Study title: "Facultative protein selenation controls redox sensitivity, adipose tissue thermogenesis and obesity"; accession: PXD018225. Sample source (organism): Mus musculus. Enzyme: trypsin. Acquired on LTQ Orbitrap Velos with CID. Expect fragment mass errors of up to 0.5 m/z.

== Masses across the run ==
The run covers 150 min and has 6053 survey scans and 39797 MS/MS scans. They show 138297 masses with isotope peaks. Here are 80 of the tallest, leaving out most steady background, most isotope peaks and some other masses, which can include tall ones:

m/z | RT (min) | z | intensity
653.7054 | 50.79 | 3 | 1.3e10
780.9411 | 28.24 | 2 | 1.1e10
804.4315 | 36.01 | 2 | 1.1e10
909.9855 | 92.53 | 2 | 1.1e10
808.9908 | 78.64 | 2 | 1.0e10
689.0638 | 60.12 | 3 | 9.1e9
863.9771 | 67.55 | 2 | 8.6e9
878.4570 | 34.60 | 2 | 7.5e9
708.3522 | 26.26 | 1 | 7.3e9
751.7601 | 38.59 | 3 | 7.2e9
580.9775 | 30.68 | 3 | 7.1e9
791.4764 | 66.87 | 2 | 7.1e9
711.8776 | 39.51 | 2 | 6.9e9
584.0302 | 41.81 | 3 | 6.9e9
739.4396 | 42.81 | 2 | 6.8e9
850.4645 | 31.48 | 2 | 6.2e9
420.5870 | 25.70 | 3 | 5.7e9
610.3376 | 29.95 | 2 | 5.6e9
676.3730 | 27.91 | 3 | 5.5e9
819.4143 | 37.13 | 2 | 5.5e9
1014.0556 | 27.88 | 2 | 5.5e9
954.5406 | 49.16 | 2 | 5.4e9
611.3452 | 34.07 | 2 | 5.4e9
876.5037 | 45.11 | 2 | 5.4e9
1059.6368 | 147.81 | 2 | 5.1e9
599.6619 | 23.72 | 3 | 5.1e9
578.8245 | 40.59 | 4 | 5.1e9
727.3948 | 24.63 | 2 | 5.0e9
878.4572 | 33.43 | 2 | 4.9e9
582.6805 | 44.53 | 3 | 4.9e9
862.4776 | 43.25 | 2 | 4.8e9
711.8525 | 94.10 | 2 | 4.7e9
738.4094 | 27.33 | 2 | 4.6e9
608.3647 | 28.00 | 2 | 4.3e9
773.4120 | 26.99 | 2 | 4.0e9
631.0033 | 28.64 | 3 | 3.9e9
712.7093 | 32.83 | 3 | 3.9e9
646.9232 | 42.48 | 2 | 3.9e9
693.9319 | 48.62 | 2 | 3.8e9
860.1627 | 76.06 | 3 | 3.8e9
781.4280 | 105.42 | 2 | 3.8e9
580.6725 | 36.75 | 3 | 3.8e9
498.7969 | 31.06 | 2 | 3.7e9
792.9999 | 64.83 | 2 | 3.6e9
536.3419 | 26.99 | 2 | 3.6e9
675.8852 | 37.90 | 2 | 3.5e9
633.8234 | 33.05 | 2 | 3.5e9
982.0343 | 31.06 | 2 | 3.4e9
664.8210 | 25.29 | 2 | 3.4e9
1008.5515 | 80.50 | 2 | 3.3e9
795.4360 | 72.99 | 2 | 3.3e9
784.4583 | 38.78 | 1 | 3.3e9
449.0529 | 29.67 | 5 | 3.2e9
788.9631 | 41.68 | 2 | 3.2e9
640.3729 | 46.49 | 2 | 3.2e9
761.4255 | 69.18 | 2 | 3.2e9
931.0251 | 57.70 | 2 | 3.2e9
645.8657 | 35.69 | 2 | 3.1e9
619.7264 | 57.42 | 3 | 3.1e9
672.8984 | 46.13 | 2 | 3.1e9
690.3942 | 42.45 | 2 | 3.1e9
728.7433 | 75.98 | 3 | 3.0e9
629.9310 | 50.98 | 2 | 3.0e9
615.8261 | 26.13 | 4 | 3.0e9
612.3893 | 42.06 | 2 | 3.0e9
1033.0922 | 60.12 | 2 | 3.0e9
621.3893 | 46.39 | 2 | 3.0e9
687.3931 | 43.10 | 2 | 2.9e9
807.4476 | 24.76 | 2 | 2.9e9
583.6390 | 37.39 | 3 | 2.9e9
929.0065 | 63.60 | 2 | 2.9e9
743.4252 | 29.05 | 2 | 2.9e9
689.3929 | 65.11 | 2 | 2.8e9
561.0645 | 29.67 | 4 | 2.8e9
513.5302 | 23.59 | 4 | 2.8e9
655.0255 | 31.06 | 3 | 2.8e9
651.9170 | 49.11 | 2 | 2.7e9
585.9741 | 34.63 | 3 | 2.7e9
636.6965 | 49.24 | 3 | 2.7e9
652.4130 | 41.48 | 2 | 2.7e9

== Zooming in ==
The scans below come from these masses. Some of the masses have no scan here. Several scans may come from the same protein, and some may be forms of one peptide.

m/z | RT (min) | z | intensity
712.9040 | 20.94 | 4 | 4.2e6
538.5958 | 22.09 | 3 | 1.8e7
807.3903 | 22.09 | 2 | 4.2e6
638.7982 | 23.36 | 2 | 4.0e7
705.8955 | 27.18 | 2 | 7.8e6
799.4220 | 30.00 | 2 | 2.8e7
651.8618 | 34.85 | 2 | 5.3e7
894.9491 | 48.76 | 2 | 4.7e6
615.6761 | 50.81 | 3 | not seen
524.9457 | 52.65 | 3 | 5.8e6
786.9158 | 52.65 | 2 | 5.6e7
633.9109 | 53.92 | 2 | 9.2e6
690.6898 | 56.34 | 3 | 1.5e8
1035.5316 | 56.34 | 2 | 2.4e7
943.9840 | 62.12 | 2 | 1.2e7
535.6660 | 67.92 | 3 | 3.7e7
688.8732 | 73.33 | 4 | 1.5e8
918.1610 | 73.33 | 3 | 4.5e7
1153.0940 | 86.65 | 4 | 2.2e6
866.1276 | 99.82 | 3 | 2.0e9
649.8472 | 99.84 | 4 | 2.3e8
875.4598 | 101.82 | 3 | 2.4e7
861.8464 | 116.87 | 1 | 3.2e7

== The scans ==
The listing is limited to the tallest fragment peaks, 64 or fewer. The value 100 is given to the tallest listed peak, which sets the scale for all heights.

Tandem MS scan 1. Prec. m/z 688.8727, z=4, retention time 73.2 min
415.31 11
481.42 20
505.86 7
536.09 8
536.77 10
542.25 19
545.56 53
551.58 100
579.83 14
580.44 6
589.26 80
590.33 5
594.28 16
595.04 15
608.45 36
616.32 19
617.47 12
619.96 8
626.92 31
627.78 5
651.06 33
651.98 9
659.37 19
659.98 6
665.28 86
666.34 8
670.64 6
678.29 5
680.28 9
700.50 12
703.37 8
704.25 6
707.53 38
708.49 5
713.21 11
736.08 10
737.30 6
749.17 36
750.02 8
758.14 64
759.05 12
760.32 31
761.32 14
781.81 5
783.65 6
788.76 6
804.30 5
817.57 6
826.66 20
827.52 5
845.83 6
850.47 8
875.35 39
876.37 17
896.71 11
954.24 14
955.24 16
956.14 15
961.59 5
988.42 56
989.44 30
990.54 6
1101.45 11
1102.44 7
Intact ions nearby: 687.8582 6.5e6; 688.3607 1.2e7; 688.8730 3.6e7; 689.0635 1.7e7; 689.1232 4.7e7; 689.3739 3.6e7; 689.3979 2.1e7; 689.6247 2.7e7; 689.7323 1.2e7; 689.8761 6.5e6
Peptide call: [TMT6plex]-RAAATFNPELITHILDGSPENTR
Posterior probability: 0.99
Alternative assignments: none
Source protein: Peroxisomal acyl-coenzyme A oxidase 1 (Acox1, Q9R0H0)
Ions assigned: 551.58: b(13)^3 or y(10)^2, 665.28: b(16)^3, 589.26: b(14)^3, 758.14: b(12)^2, 988.42: y(9), 875.35: y(8), 707.53: b(11)^2, 651.06: b(10)^2, 626.92: b(15)^3, 760.32: y(7), 989.44: y(9) iso1, 826.66: b(13)^2 or b(21)^3, 481.42: b(7)^2, 616.32: y(5), 876.37: y(8) iso1, 594.28: b(9)^2, 761.32: y(7) iso1, 700.50: b(5), 1101.45: y(10), 896.71: y(16)^2, 703.37: y(6), 619.96: y(11)^2, 1102.44: y(10) iso1, 670.64: y(12)^2, 961.59: b(7)

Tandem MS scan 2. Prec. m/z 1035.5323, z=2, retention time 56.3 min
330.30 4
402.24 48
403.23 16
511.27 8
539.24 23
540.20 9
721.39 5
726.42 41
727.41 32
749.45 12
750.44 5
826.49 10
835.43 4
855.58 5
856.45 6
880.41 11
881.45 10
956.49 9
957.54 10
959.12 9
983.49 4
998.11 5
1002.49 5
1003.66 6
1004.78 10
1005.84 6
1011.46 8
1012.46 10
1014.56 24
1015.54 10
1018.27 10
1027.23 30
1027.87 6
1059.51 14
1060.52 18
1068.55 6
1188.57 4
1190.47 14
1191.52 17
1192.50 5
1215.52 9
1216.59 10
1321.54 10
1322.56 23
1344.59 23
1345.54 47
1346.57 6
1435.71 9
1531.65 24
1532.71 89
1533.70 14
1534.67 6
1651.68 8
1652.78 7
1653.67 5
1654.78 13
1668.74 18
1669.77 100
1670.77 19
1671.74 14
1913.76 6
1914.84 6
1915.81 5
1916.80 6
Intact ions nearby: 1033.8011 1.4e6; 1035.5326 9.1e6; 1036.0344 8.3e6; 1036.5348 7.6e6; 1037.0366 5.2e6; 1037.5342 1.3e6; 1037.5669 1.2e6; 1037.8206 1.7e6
Peptide call: [TMT6plex]-GDHPIMMGFEPLVNQR
Posterior probability: 0.99
Alternative assignments: none
Source protein: N-alpha-acetyltransferase 35, NatC auxiliary subunit (Naa35, Q6PHQ8)
Ions assigned: 402.24: b(2), 726.42: y(6), 1531.65: y(13), 1344.59: b(10), 539.24: b(3), 1668.74: y(14), 403.23: b(2) iso1, 1190.47: y(10), 1059.51: y(9), 749.45: b(5), 880.41: b(6), 1321.54: y(11), 540.20: b(3) iso1, 1215.52: b(9), 1011.46: b(7), 511.27: a(3), 1651.68: y(14)-NH3, 1652.78: y(14)-NH3 iso1, 1068.55: b(8), 1002.49: y(8), 855.58: y(7), 750.44: b(5) iso1, 721.39: a(5), 983.49: a(7)

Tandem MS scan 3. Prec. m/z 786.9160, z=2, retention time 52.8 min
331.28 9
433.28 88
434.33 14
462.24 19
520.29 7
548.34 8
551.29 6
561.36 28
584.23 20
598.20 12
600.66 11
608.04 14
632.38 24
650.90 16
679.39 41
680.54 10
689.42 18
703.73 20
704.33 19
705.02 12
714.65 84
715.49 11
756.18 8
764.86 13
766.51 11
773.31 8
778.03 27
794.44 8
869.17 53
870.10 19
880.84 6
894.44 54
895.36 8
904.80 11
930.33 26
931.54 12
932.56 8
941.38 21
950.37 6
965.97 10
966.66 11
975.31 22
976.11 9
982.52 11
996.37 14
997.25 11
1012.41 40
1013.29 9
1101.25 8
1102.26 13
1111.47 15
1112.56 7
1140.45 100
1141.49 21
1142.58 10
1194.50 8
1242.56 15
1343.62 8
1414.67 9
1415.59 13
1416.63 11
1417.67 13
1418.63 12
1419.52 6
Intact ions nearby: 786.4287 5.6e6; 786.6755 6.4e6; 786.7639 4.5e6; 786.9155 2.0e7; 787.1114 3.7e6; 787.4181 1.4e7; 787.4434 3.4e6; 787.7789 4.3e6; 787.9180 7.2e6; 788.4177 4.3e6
Peptide call: [TMT6plex]-TMVAFDMDGK[TMT6plex]
Posterior probability: 0.99
Alternative assignments: none
Source protein: N-alpha-acetyltransferase 35, NatC auxiliary subunit (Naa35, Q6PHQ8)
Ions assigned: 1140.45: b(8), 433.28: y(2), 894.44: b(6), 679.39: y(4), 1012.41: y(7), 561.36: b(3), 778.03: parent-H2O^2, 632.38: b(4), 1141.49: b(8) iso1, 941.38: y(6), 462.24: b(2), 1242.56: y(9), 1111.47: y(8), 680.54: y(4) iso1, 1013.29: y(7) iso1, 331.28: b(1), 794.44: y(5), 548.34: y(3), 895.36: b(6) iso1

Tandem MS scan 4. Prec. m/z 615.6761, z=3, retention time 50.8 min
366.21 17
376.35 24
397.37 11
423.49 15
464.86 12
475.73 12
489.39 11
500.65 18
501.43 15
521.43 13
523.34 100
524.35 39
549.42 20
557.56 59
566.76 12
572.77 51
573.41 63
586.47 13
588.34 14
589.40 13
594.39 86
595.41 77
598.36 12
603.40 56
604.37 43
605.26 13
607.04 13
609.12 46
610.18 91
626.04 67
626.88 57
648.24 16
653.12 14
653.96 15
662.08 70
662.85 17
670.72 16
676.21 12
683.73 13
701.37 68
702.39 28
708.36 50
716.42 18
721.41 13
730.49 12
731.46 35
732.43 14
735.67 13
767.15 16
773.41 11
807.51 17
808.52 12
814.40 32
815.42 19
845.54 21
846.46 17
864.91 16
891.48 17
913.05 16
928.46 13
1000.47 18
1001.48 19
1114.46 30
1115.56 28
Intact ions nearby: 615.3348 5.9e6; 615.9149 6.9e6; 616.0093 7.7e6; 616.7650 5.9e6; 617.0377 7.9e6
Peptide call: [TMT6plex]-VEQDLWNHAFK[TMT6plex]
Posterior probability: 0.99
Alternative assignments: none
Source protein: Nonsense-mediated mRNA decay factor SMG7 (Smg7, Q5RJH6)
Ions assigned: 523.34: y(2), 594.39: y(3), 662.08: b(9)^2, 701.37: b(4), 557.56: b(7)^2, 572.77: y(7)^2, 524.35: y(2) iso1, 731.46: y(4), 814.40: b(5), 702.39: b(4) iso1, 376.35: y(1), 845.54: y(5), 815.42: b(5) iso1, 1000.47: b(6), 366.21: y(4)^2, 423.49: y(5)^2, 732.43: y(4) iso1, 586.47: b(3), 735.67: b(10)^2

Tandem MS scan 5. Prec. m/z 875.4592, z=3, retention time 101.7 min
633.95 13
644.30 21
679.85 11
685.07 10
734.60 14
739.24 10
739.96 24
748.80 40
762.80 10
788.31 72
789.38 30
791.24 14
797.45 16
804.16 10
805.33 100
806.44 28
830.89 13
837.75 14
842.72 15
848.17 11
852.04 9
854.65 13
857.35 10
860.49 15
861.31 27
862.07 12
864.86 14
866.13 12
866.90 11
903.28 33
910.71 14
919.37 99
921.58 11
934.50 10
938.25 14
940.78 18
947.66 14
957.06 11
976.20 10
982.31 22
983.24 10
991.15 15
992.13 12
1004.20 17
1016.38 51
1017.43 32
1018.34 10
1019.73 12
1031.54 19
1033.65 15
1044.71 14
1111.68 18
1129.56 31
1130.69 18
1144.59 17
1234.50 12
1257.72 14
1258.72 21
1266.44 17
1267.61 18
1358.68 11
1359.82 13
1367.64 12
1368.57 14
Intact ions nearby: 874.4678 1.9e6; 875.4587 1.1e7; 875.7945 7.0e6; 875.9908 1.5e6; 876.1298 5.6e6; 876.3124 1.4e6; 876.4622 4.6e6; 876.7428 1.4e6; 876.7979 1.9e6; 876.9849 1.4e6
Peptide call: [TMT6plex]-AAATFNPELITHILDGSPENT[Formyl]R
Posterior probability: 0.80
Alternative assignments: [TMT6plex]-AAATFNPELITHILDGS[Formyl]PENTR - 0.05
Same sequence; the site is what is uncertain.
Source protein: Peroxisomal acyl-coenzyme A oxidase 1 (Acox1, Q9R0H0)
Ions assigned, assuming the first: 805.33: b(6) or b(13)^2, 919.37: b(15)^2, 788.31: y(7), 1016.38: y(9), 748.80: b(12)^2, 903.28: y(8), 1017.43: y(9) iso1, 1129.56: y(10), 789.38: y(7) iso1, 644.30: y(5), 1031.54: b(8), 1130.69: y(10) iso1, 1144.59: b(9), 797.45: y(14)^2, 991.15: b(17)^2, 947.66: b(16)^2, 1257.72: b(10), 633.95: y(11)^2, 1367.64: y(12), 1358.68: b(11), 679.85: b(11)^2

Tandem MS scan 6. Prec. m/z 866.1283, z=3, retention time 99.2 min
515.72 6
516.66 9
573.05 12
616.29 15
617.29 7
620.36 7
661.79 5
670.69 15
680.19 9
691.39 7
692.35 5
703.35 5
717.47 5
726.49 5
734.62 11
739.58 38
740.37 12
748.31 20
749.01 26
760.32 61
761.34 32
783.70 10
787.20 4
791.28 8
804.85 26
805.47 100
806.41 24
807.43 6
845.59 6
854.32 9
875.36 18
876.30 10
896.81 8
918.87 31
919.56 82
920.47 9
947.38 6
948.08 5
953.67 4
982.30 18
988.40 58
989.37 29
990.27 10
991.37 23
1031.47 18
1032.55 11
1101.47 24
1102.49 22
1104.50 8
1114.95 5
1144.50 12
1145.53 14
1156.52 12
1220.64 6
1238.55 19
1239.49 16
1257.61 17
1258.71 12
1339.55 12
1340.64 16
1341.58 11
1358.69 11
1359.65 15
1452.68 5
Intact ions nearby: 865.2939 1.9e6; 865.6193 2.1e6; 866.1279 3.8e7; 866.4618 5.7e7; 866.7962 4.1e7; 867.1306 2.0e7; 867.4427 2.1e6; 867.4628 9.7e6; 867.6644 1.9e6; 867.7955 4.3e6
Against scan 1, this peptide measures about 156.10 Da lighter. Recurring here: that scan's y(5), y(6), y(7), y(8), y(9) and y(10).
Peptide call: [TMT6plex]-AAATFNPELITHILDGSPENTR
Posterior probability: 0.99
Alternative assignments: none
Source protein: Peroxisomal acyl-coenzyme A oxidase 1 (Acox1, Q9R0H0)
Ions assigned: 760.32: y(7), 988.40: y(9), 739.58: b(12)-H2O^2, 761.34: y(7) iso1, 918.87: b(15)^2, 989.37: y(9) iso1, 804.85: b(13)^2, 1101.47: y(10), 991.37: b(17)^2, 748.31: b(12)^2, 1238.55: y(11), 875.36: y(8), 1031.47: b(8), 1257.61: b(10), 1340.64: b(11)-H2O, 1239.49: y(11) iso1, 616.29: y(5), 670.69: y(12)^2 or b(11)-H2O^2, 1339.55: y(12), 1258.71: b(10) iso1, 1144.50: b(9), 1032.55: b(8) iso1, 1341.58: b(11)-H2O iso1, 1358.69: b(11), 783.70: y(14)^2, 876.30: y(8) iso1, 617.29: y(5) iso1, 691.39: b(5), 1220.64: y(11)-H2O, 947.38: b(16)^2, 703.35: y(6), 1452.68: y(13), 953.67: y(17)^2

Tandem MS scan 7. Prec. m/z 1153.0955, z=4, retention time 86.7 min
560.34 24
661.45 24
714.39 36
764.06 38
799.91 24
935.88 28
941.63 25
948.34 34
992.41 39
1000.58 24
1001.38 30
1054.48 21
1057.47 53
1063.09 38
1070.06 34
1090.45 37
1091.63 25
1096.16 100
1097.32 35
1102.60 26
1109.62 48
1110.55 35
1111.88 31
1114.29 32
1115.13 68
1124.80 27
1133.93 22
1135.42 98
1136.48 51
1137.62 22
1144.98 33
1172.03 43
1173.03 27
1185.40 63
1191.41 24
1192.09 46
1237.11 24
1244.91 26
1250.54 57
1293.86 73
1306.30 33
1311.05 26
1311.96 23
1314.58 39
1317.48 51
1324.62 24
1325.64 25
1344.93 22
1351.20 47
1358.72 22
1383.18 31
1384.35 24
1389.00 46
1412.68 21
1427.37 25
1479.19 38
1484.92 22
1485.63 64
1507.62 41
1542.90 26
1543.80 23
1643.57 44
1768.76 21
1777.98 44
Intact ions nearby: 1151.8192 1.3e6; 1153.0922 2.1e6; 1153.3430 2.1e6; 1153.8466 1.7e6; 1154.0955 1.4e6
Peptide call: [TMT6plex]-TELSEREPALAVAGSEENDDENEERWVGPLPVEATLAK[TMT6plex]
Posterior probability: 0.99
Alternative assignments: none
Source protein: Peptidylprolyl isomerase domain and WD repeat-containing protein 1 (Ppwd1, Q8CEC6)
Ions assigned: 1096.16: b(27)^3, 1293.86: b(22)^2, 1250.54: b(32)^3, 1192.09: y(19)^2, 1643.57: b(27)^2, 1172.03: b(20)^2, 1507.62: y(25)^2, 1479.19: y(24)^2, 1063.09: b(26)^3, 948.34: y(15)^2, 1306.30: y(21)^2, 935.88: b(16)^2, 1542.90: y(26)^2, 1427.37: y(37)^3, 1325.64: y(11) iso1, 560.34: y(3), 661.45: y(4), 1324.62: y(11), 1768.76: y(31)^2

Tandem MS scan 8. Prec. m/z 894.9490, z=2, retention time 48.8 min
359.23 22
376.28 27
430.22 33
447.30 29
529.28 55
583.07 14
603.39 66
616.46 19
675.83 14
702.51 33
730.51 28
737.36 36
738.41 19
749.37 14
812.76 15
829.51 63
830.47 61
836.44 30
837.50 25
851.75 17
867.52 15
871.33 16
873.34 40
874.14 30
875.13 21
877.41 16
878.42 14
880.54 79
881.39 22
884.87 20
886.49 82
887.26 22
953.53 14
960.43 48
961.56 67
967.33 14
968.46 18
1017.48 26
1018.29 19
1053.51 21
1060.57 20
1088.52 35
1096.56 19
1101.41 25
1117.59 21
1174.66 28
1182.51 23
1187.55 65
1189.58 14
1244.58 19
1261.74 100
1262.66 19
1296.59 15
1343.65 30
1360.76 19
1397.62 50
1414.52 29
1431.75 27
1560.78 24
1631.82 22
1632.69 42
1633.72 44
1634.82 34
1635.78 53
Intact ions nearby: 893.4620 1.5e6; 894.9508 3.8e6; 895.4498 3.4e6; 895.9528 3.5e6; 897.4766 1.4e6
Peptide call: [TMT6plex]-YSQEVMQSLSTMR
Posterior probability: 0.65
Alternative assignments: [TMT6plex]-ESGAPSAGGWERAER - 0.10
Different peptides fit this precursor.
Source protein: OTU domain-containing protein 7B (Otud7b, B2RUR8), if the peptide is right
Ions assigned, assuming the first: 737.36: b(4), 836.44: b(5), 1182.51: b(8), 738.41: b(4) iso1, 953.53: y(8), 967.33: b(6)

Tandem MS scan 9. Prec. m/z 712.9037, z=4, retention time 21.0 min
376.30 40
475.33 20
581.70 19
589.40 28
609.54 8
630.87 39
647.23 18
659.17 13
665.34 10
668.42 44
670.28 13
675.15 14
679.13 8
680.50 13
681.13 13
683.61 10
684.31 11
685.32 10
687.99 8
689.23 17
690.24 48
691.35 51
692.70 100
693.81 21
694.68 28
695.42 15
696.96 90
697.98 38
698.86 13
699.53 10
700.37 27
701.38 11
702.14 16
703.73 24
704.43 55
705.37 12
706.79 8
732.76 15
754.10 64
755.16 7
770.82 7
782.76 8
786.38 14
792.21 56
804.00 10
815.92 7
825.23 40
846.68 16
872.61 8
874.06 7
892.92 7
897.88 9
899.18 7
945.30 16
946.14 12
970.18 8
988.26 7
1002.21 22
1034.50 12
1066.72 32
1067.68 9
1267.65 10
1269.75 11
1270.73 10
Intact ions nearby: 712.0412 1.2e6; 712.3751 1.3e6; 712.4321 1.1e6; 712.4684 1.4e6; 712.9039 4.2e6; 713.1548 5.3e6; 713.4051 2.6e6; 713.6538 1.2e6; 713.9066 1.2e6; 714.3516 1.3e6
Peptide call: [TMT6plex]-SK[TMT6plex]PVTSRPQSSEM[Oxidation]LEQNVK[TMT6plex]
Posterior probability: 0.99
Alternative assignments: none
Source protein: NADH dehydrogenase (Ubiquinone) flavoprotein 3 (Ndufv3, Q91WP8)
Ions assigned: 754.10: b(16)^3, 792.21: b(17)^3, 668.42: b(14)^3, 376.30: y(1), 825.23: b(18)^3, 630.87: b(13)^3, 1066.72: b(15)^2, 589.40: y(3), 700.37: y(4)-NH3, 1002.21: b(14)^2, 475.33: y(2), 846.68: y(5), 701.38: y(4)-NH3 iso1, 699.53: y(4)-H2O

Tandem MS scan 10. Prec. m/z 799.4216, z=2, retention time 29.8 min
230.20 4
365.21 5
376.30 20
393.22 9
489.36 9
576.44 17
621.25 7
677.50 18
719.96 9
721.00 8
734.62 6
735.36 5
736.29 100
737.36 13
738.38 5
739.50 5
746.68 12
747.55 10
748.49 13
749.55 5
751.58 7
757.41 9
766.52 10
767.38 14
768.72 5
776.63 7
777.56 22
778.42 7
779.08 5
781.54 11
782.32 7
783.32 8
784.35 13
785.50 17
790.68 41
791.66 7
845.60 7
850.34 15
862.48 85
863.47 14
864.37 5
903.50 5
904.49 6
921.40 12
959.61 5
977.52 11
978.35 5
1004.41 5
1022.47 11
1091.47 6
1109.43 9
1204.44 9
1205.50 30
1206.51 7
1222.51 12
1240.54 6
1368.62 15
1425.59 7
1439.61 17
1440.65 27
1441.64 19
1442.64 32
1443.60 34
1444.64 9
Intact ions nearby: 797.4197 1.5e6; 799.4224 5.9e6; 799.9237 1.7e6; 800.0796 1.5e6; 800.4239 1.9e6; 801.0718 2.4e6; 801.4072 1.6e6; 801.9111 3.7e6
Peptide call: [TMT6plex]-YC[Nethylmaleimide]DNATSLK[TMT6plex]
Posterior probability: 0.99
Alternative assignments: none
Source protein: NADPH oxidase 2 (Cybb, Q61093)
Ions assigned: 736.29: b(3), 862.48: y(6), 790.68: parent-H2O^2, 1205.50: y(8) or b(8)-NH3, 376.30: y(1), 677.50: y(4), 576.44: y(3), 850.34: b(4), 863.47: y(6) iso1, 748.49: y(5), 737.36: b(3) iso1, 921.40: b(5), 1222.51: b(8), 1022.47: b(6), 977.52: y(7), 1109.43: b(7), 393.22: b(1), 489.36: y(2), 621.25: b(2), 845.60: y(6)-NH3, 1091.47: b(7)-H2O, 904.49: b(5)-NH3, 749.55: y(5) iso1, 978.35: y(7) iso1, 903.50: b(5)-H2O, 365.21: a(1), 1004.41: b(6)-H2O, 959.61: y(7)-H2O

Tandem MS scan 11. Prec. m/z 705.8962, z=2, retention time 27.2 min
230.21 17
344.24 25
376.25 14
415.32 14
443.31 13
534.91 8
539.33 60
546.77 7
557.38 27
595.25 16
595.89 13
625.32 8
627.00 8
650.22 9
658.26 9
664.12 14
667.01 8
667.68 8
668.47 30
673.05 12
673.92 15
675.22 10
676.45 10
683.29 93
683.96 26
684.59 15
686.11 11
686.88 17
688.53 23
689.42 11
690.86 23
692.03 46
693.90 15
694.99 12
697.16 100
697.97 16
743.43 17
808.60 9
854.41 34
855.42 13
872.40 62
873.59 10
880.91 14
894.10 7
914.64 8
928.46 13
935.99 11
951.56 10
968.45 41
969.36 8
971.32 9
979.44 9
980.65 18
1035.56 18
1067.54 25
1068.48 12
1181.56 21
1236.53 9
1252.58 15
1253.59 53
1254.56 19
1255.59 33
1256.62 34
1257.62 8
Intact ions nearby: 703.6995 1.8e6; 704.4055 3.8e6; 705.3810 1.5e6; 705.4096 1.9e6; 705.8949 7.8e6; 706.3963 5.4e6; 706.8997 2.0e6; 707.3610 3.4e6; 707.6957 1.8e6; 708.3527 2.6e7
Peptide call: [TMT6plex]-NVNWEYK[TMT6plex]
Posterior probability: 0.99
Alternative assignments: none
Source protein: Peptidylprolyl isomerase domain and WD repeat-containing protein 1 (Ppwd1, Q8CEC6)
Ions assigned: 697.16: parent-H2O^2, 872.40: b(5), 539.33: y(2), 968.45: y(5), 854.41: y(4), 668.47: y(3), 557.38: b(3), 1067.54: y(6), 344.24: b(1), 1035.56: b(6), 743.43: b(4), 415.32: a(2), 376.25: y(1), 443.31: b(2), 1068.48: y(6) iso1, 873.59: b(5) iso1, 969.36: y(5) iso1

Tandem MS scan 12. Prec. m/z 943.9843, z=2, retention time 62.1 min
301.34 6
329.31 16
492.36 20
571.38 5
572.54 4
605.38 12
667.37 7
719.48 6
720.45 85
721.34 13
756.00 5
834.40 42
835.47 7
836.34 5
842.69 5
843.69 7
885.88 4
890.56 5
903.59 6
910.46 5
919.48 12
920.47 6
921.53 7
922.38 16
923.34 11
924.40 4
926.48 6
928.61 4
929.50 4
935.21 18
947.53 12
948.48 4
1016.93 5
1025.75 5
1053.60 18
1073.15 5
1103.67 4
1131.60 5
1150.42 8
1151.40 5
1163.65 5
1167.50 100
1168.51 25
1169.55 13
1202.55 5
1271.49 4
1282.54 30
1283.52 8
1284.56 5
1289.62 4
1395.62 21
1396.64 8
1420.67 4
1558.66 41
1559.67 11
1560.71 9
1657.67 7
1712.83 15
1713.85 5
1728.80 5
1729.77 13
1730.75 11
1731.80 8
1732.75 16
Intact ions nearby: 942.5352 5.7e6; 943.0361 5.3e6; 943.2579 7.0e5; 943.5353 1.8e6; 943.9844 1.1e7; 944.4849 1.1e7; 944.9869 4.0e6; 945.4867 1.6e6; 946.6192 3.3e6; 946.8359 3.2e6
Peptide call: [TMT6plex]-VYLDNLPSASMYER
Posterior probability: 0.99
Alternative assignments: none
Source protein: Peptidylprolyl isomerase domain and WD repeat-containing protein 1 (Ppwd1, Q8CEC6)
Ions assigned: 1167.50: y(10), 720.45: b(4), 834.40: b(5), 1558.66: y(13), 1282.54: y(11), 1168.51: y(10) iso1, 1395.62: y(12), 492.36: b(2), 1053.60: y(9), 935.21: parent-H2O^2, 922.38: y(8)-H2O, 329.31: b(1), 1712.83: b(13), 721.34: b(4) iso1, 919.48: a(6), 605.38: b(3), 947.53: b(6), 1559.67: y(13) iso1, 1396.64: y(12) iso1, 1150.42: y(10)-NH3, 1283.52: y(11) iso1, 667.37: y(5)-H2O, 835.47: b(5) iso1, 301.34: a(1), 1713.85: b(13) iso1, 1202.55: b(9), 1151.40: y(10)-NH3 iso1, 1131.60: b(8), 1289.62: b(10), 1103.67: a(8), 1420.67: b(11), 948.48: b(6) iso1

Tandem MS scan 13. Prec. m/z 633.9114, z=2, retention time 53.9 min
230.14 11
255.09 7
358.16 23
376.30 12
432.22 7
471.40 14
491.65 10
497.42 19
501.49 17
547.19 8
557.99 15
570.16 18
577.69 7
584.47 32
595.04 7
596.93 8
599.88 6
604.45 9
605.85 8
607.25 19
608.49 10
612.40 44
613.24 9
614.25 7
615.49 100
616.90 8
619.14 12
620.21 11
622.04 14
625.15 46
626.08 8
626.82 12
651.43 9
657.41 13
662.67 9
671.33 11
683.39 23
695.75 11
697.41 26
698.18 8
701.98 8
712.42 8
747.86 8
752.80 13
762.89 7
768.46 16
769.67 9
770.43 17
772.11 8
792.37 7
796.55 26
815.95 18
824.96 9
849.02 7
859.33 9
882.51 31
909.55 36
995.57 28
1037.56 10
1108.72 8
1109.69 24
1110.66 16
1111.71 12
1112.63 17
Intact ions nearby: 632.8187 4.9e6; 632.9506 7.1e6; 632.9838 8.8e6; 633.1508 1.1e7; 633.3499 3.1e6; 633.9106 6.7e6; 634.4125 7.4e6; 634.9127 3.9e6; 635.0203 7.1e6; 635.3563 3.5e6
Peptide call: [TMT6plex]-QLLLANIPR
Posterior probability: 0.99
Alternative assignments: none
Source protein: 11-beta-hydroxysteroid dehydrogenase type 2 (Hsd11b2, P51661)
Ions assigned: 625.15: parent-H2O^2, 909.55: y(8), 584.47: b(3), 882.51: b(6), 995.57: b(7), 697.41: b(4), 796.55: y(7), 358.16: b(1), 683.39: y(6), 570.16: y(5), 768.46: b(5), 471.40: b(2), 255.09: y(2)-NH3

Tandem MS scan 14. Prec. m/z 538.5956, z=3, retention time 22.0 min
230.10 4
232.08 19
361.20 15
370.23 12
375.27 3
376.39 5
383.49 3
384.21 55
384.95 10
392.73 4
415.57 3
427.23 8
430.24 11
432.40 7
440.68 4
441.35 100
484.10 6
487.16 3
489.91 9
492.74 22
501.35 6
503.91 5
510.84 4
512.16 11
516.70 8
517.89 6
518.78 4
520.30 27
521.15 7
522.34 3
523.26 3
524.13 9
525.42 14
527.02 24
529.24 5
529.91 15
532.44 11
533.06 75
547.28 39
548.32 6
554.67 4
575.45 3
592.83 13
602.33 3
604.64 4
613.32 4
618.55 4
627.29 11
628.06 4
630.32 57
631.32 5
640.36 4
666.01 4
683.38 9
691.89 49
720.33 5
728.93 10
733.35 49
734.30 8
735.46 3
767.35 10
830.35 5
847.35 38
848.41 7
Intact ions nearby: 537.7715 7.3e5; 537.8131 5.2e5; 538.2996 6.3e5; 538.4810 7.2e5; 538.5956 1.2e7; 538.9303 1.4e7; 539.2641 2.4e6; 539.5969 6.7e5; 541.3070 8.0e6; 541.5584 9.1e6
Peptide call: [TMT6plex]-AEAEHNWWEGR
Posterior probability: 0.99
Alternative assignments: none
Source protein: Proto-oncogene vav (Vav1, P27870)
Ions assigned: 441.35: b(6)^2, 630.32: b(4), 384.21: b(5)^2, 691.89: b(9)^2, 733.35: y(5), 547.28: y(4), 847.35: y(6), 492.74: y(7)^2, 232.08: y(2), 361.20: y(3), 525.42: b(7)-H2O^2, 592.83: y(9)^2, 430.24: b(2), 627.29: b(8)^2, 767.35: b(5), 734.30: y(5) iso1, 848.41: y(6) iso1, 501.35: b(3), 548.32: y(4) iso1, 720.33: b(10)^2, 631.32: b(4) iso1, 529.24: y(4)-H2O

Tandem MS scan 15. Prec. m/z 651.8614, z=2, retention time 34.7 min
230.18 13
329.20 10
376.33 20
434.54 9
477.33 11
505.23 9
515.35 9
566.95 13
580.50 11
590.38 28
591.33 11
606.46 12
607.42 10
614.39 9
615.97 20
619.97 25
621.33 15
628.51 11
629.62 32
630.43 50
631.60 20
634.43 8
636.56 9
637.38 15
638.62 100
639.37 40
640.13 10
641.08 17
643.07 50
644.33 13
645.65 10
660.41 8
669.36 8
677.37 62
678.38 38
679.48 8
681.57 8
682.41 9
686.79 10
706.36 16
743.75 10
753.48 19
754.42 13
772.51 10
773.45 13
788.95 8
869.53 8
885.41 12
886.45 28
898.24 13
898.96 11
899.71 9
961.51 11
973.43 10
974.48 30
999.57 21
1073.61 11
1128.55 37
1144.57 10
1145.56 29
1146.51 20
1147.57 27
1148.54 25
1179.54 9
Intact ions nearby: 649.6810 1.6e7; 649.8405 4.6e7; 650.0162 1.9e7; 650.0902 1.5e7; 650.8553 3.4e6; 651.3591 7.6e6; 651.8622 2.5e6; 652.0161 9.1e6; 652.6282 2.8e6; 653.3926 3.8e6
Peptide call: unassigned

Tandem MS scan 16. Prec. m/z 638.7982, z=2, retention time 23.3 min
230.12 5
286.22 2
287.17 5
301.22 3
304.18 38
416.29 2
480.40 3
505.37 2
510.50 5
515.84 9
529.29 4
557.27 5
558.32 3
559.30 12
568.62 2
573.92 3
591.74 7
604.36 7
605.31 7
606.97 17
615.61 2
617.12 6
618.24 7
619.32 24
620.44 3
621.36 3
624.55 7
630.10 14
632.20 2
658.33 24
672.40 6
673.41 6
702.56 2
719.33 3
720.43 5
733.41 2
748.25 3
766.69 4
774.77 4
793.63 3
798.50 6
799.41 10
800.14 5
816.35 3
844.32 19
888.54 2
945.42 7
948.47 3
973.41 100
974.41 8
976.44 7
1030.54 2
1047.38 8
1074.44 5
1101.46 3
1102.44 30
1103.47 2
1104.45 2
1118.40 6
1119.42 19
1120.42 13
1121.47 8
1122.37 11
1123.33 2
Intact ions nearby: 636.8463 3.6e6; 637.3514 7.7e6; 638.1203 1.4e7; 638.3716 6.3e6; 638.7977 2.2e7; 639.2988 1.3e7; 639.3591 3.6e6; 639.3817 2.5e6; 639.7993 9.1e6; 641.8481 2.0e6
Peptide call: [TMT6plex]-AC[Nethylmaleimide]EWEER
Posterior probability: 0.99
Alternative assignments: none
Source protein: PHD finger protein 11A (Phf11a, Q8BVM9) (or a close relative)
Ions assigned: 973.41: b(5), 304.18: y(2), 1102.44: b(6), 658.33: b(3), 619.32: y(4), 844.32: b(4), 630.10: parent-H2O^2, 974.41: b(5) iso1, 945.42: a(5), 976.44: y(6), 287.17: y(2)-NH3, 529.29: b(2), 301.22: b(1), 748.25: y(5), 620.44: y(4) iso1, 1103.47: b(6) iso1, 416.29: y(3)-NH3, 286.22: y(2)-H2O

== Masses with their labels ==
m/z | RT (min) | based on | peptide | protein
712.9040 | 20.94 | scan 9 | [TMT6plex]-SK[TMT6plex]PVTSRPQSSEM[Oxidation]LEQNVK[TMT6plex] | Ndufv3
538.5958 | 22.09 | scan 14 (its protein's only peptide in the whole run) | [TMT6plex]-AEAEHNWWEGR | Vav1 (rests on one peptide)
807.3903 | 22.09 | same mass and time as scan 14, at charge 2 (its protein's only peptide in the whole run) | [TMT6plex]-AEAEHNWWEGR | Vav1 (rests on one peptide)
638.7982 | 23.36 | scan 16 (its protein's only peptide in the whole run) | [TMT6plex]-AC[Nethylmaleimide]EWEER | Phf11a (or a close relative) (rests on one peptide)
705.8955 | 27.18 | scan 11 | [TMT6plex]-NVNWEYK[TMT6plex] | Ppwd1
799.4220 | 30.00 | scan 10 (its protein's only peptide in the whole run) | [TMT6plex]-YC[Nethylmaleimide]DNATSLK[TMT6plex] | Cybb (rests on one peptide)
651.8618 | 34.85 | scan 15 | unknown | -
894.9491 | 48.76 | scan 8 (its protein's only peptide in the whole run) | [TMT6plex]-YSQEVMQSLSTMR (uncertain) | Otud7b, if the peptide is right (rests on one peptide)
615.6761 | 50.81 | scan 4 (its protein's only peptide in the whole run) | [TMT6plex]-VEQDLWNHAFK[TMT6plex] | Smg7 (rests on one peptide)
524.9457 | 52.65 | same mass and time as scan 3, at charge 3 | [TMT6plex]-TMVAFDMDGK[TMT6plex] | Naa35
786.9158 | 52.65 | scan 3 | [TMT6plex]-TMVAFDMDGK[TMT6plex] | Naa35
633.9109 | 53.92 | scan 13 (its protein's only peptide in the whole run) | [TMT6plex]-QLLLANIPR | Hsd11b2 (rests on one peptide)
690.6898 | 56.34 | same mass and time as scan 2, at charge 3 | [TMT6plex]-GDHPIMMGFEPLVNQR | Naa35
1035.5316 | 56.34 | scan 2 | [TMT6plex]-GDHPIMMGFEPLVNQR | Naa35
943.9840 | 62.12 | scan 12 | [TMT6plex]-VYLDNLPSASMYER | Ppwd1
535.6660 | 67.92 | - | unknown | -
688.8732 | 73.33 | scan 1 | [TMT6plex]-RAAATFNPELITHILDGSPENTR | Acox1
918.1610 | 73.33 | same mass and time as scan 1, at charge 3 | [TMT6plex]-RAAATFNPELITHILDGSPENTR | Acox1
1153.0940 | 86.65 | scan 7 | [TMT6plex]-TELSEREPALAVAGSEENDDENEERWVGPLPVEATLAK[TMT6plex] | Ppwd1
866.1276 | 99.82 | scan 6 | [TMT6plex]-AAATFNPELITHILDGSPENTR | Acox1
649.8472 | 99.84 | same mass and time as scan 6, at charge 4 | [TMT6plex]-AAATFNPELITHILDGSPENTR | Acox1
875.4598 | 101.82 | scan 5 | [TMT6plex]-AAATFNPELITHILDGSPENT[Formyl]R (site uncertain) | Acox1
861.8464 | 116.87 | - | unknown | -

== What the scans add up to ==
- Scans 1, 5 and 6: 2 peptides of Peroxisomal acyl-coenzyme A oxidase 1 (Acox1, Q9R0H0). These scans cover residues 9-31 of its 661 residues.
- Scans 2 and 3: 2 peptides of N-alpha-acetyltransferase 35, NatC auxiliary subunit (Naa35, Q6PHQ8). These scans cover residues 292-307 and 592-601 of its 725 residues.
- Scans 7, 11 and 12: 3 peptides of Peptidylprolyl isomerase domain and WD repeat-containing protein 1 (Ppwd1, Q8CEC6). These scans cover residues 25-62, 72-85 and 262-268 of its 646 residues.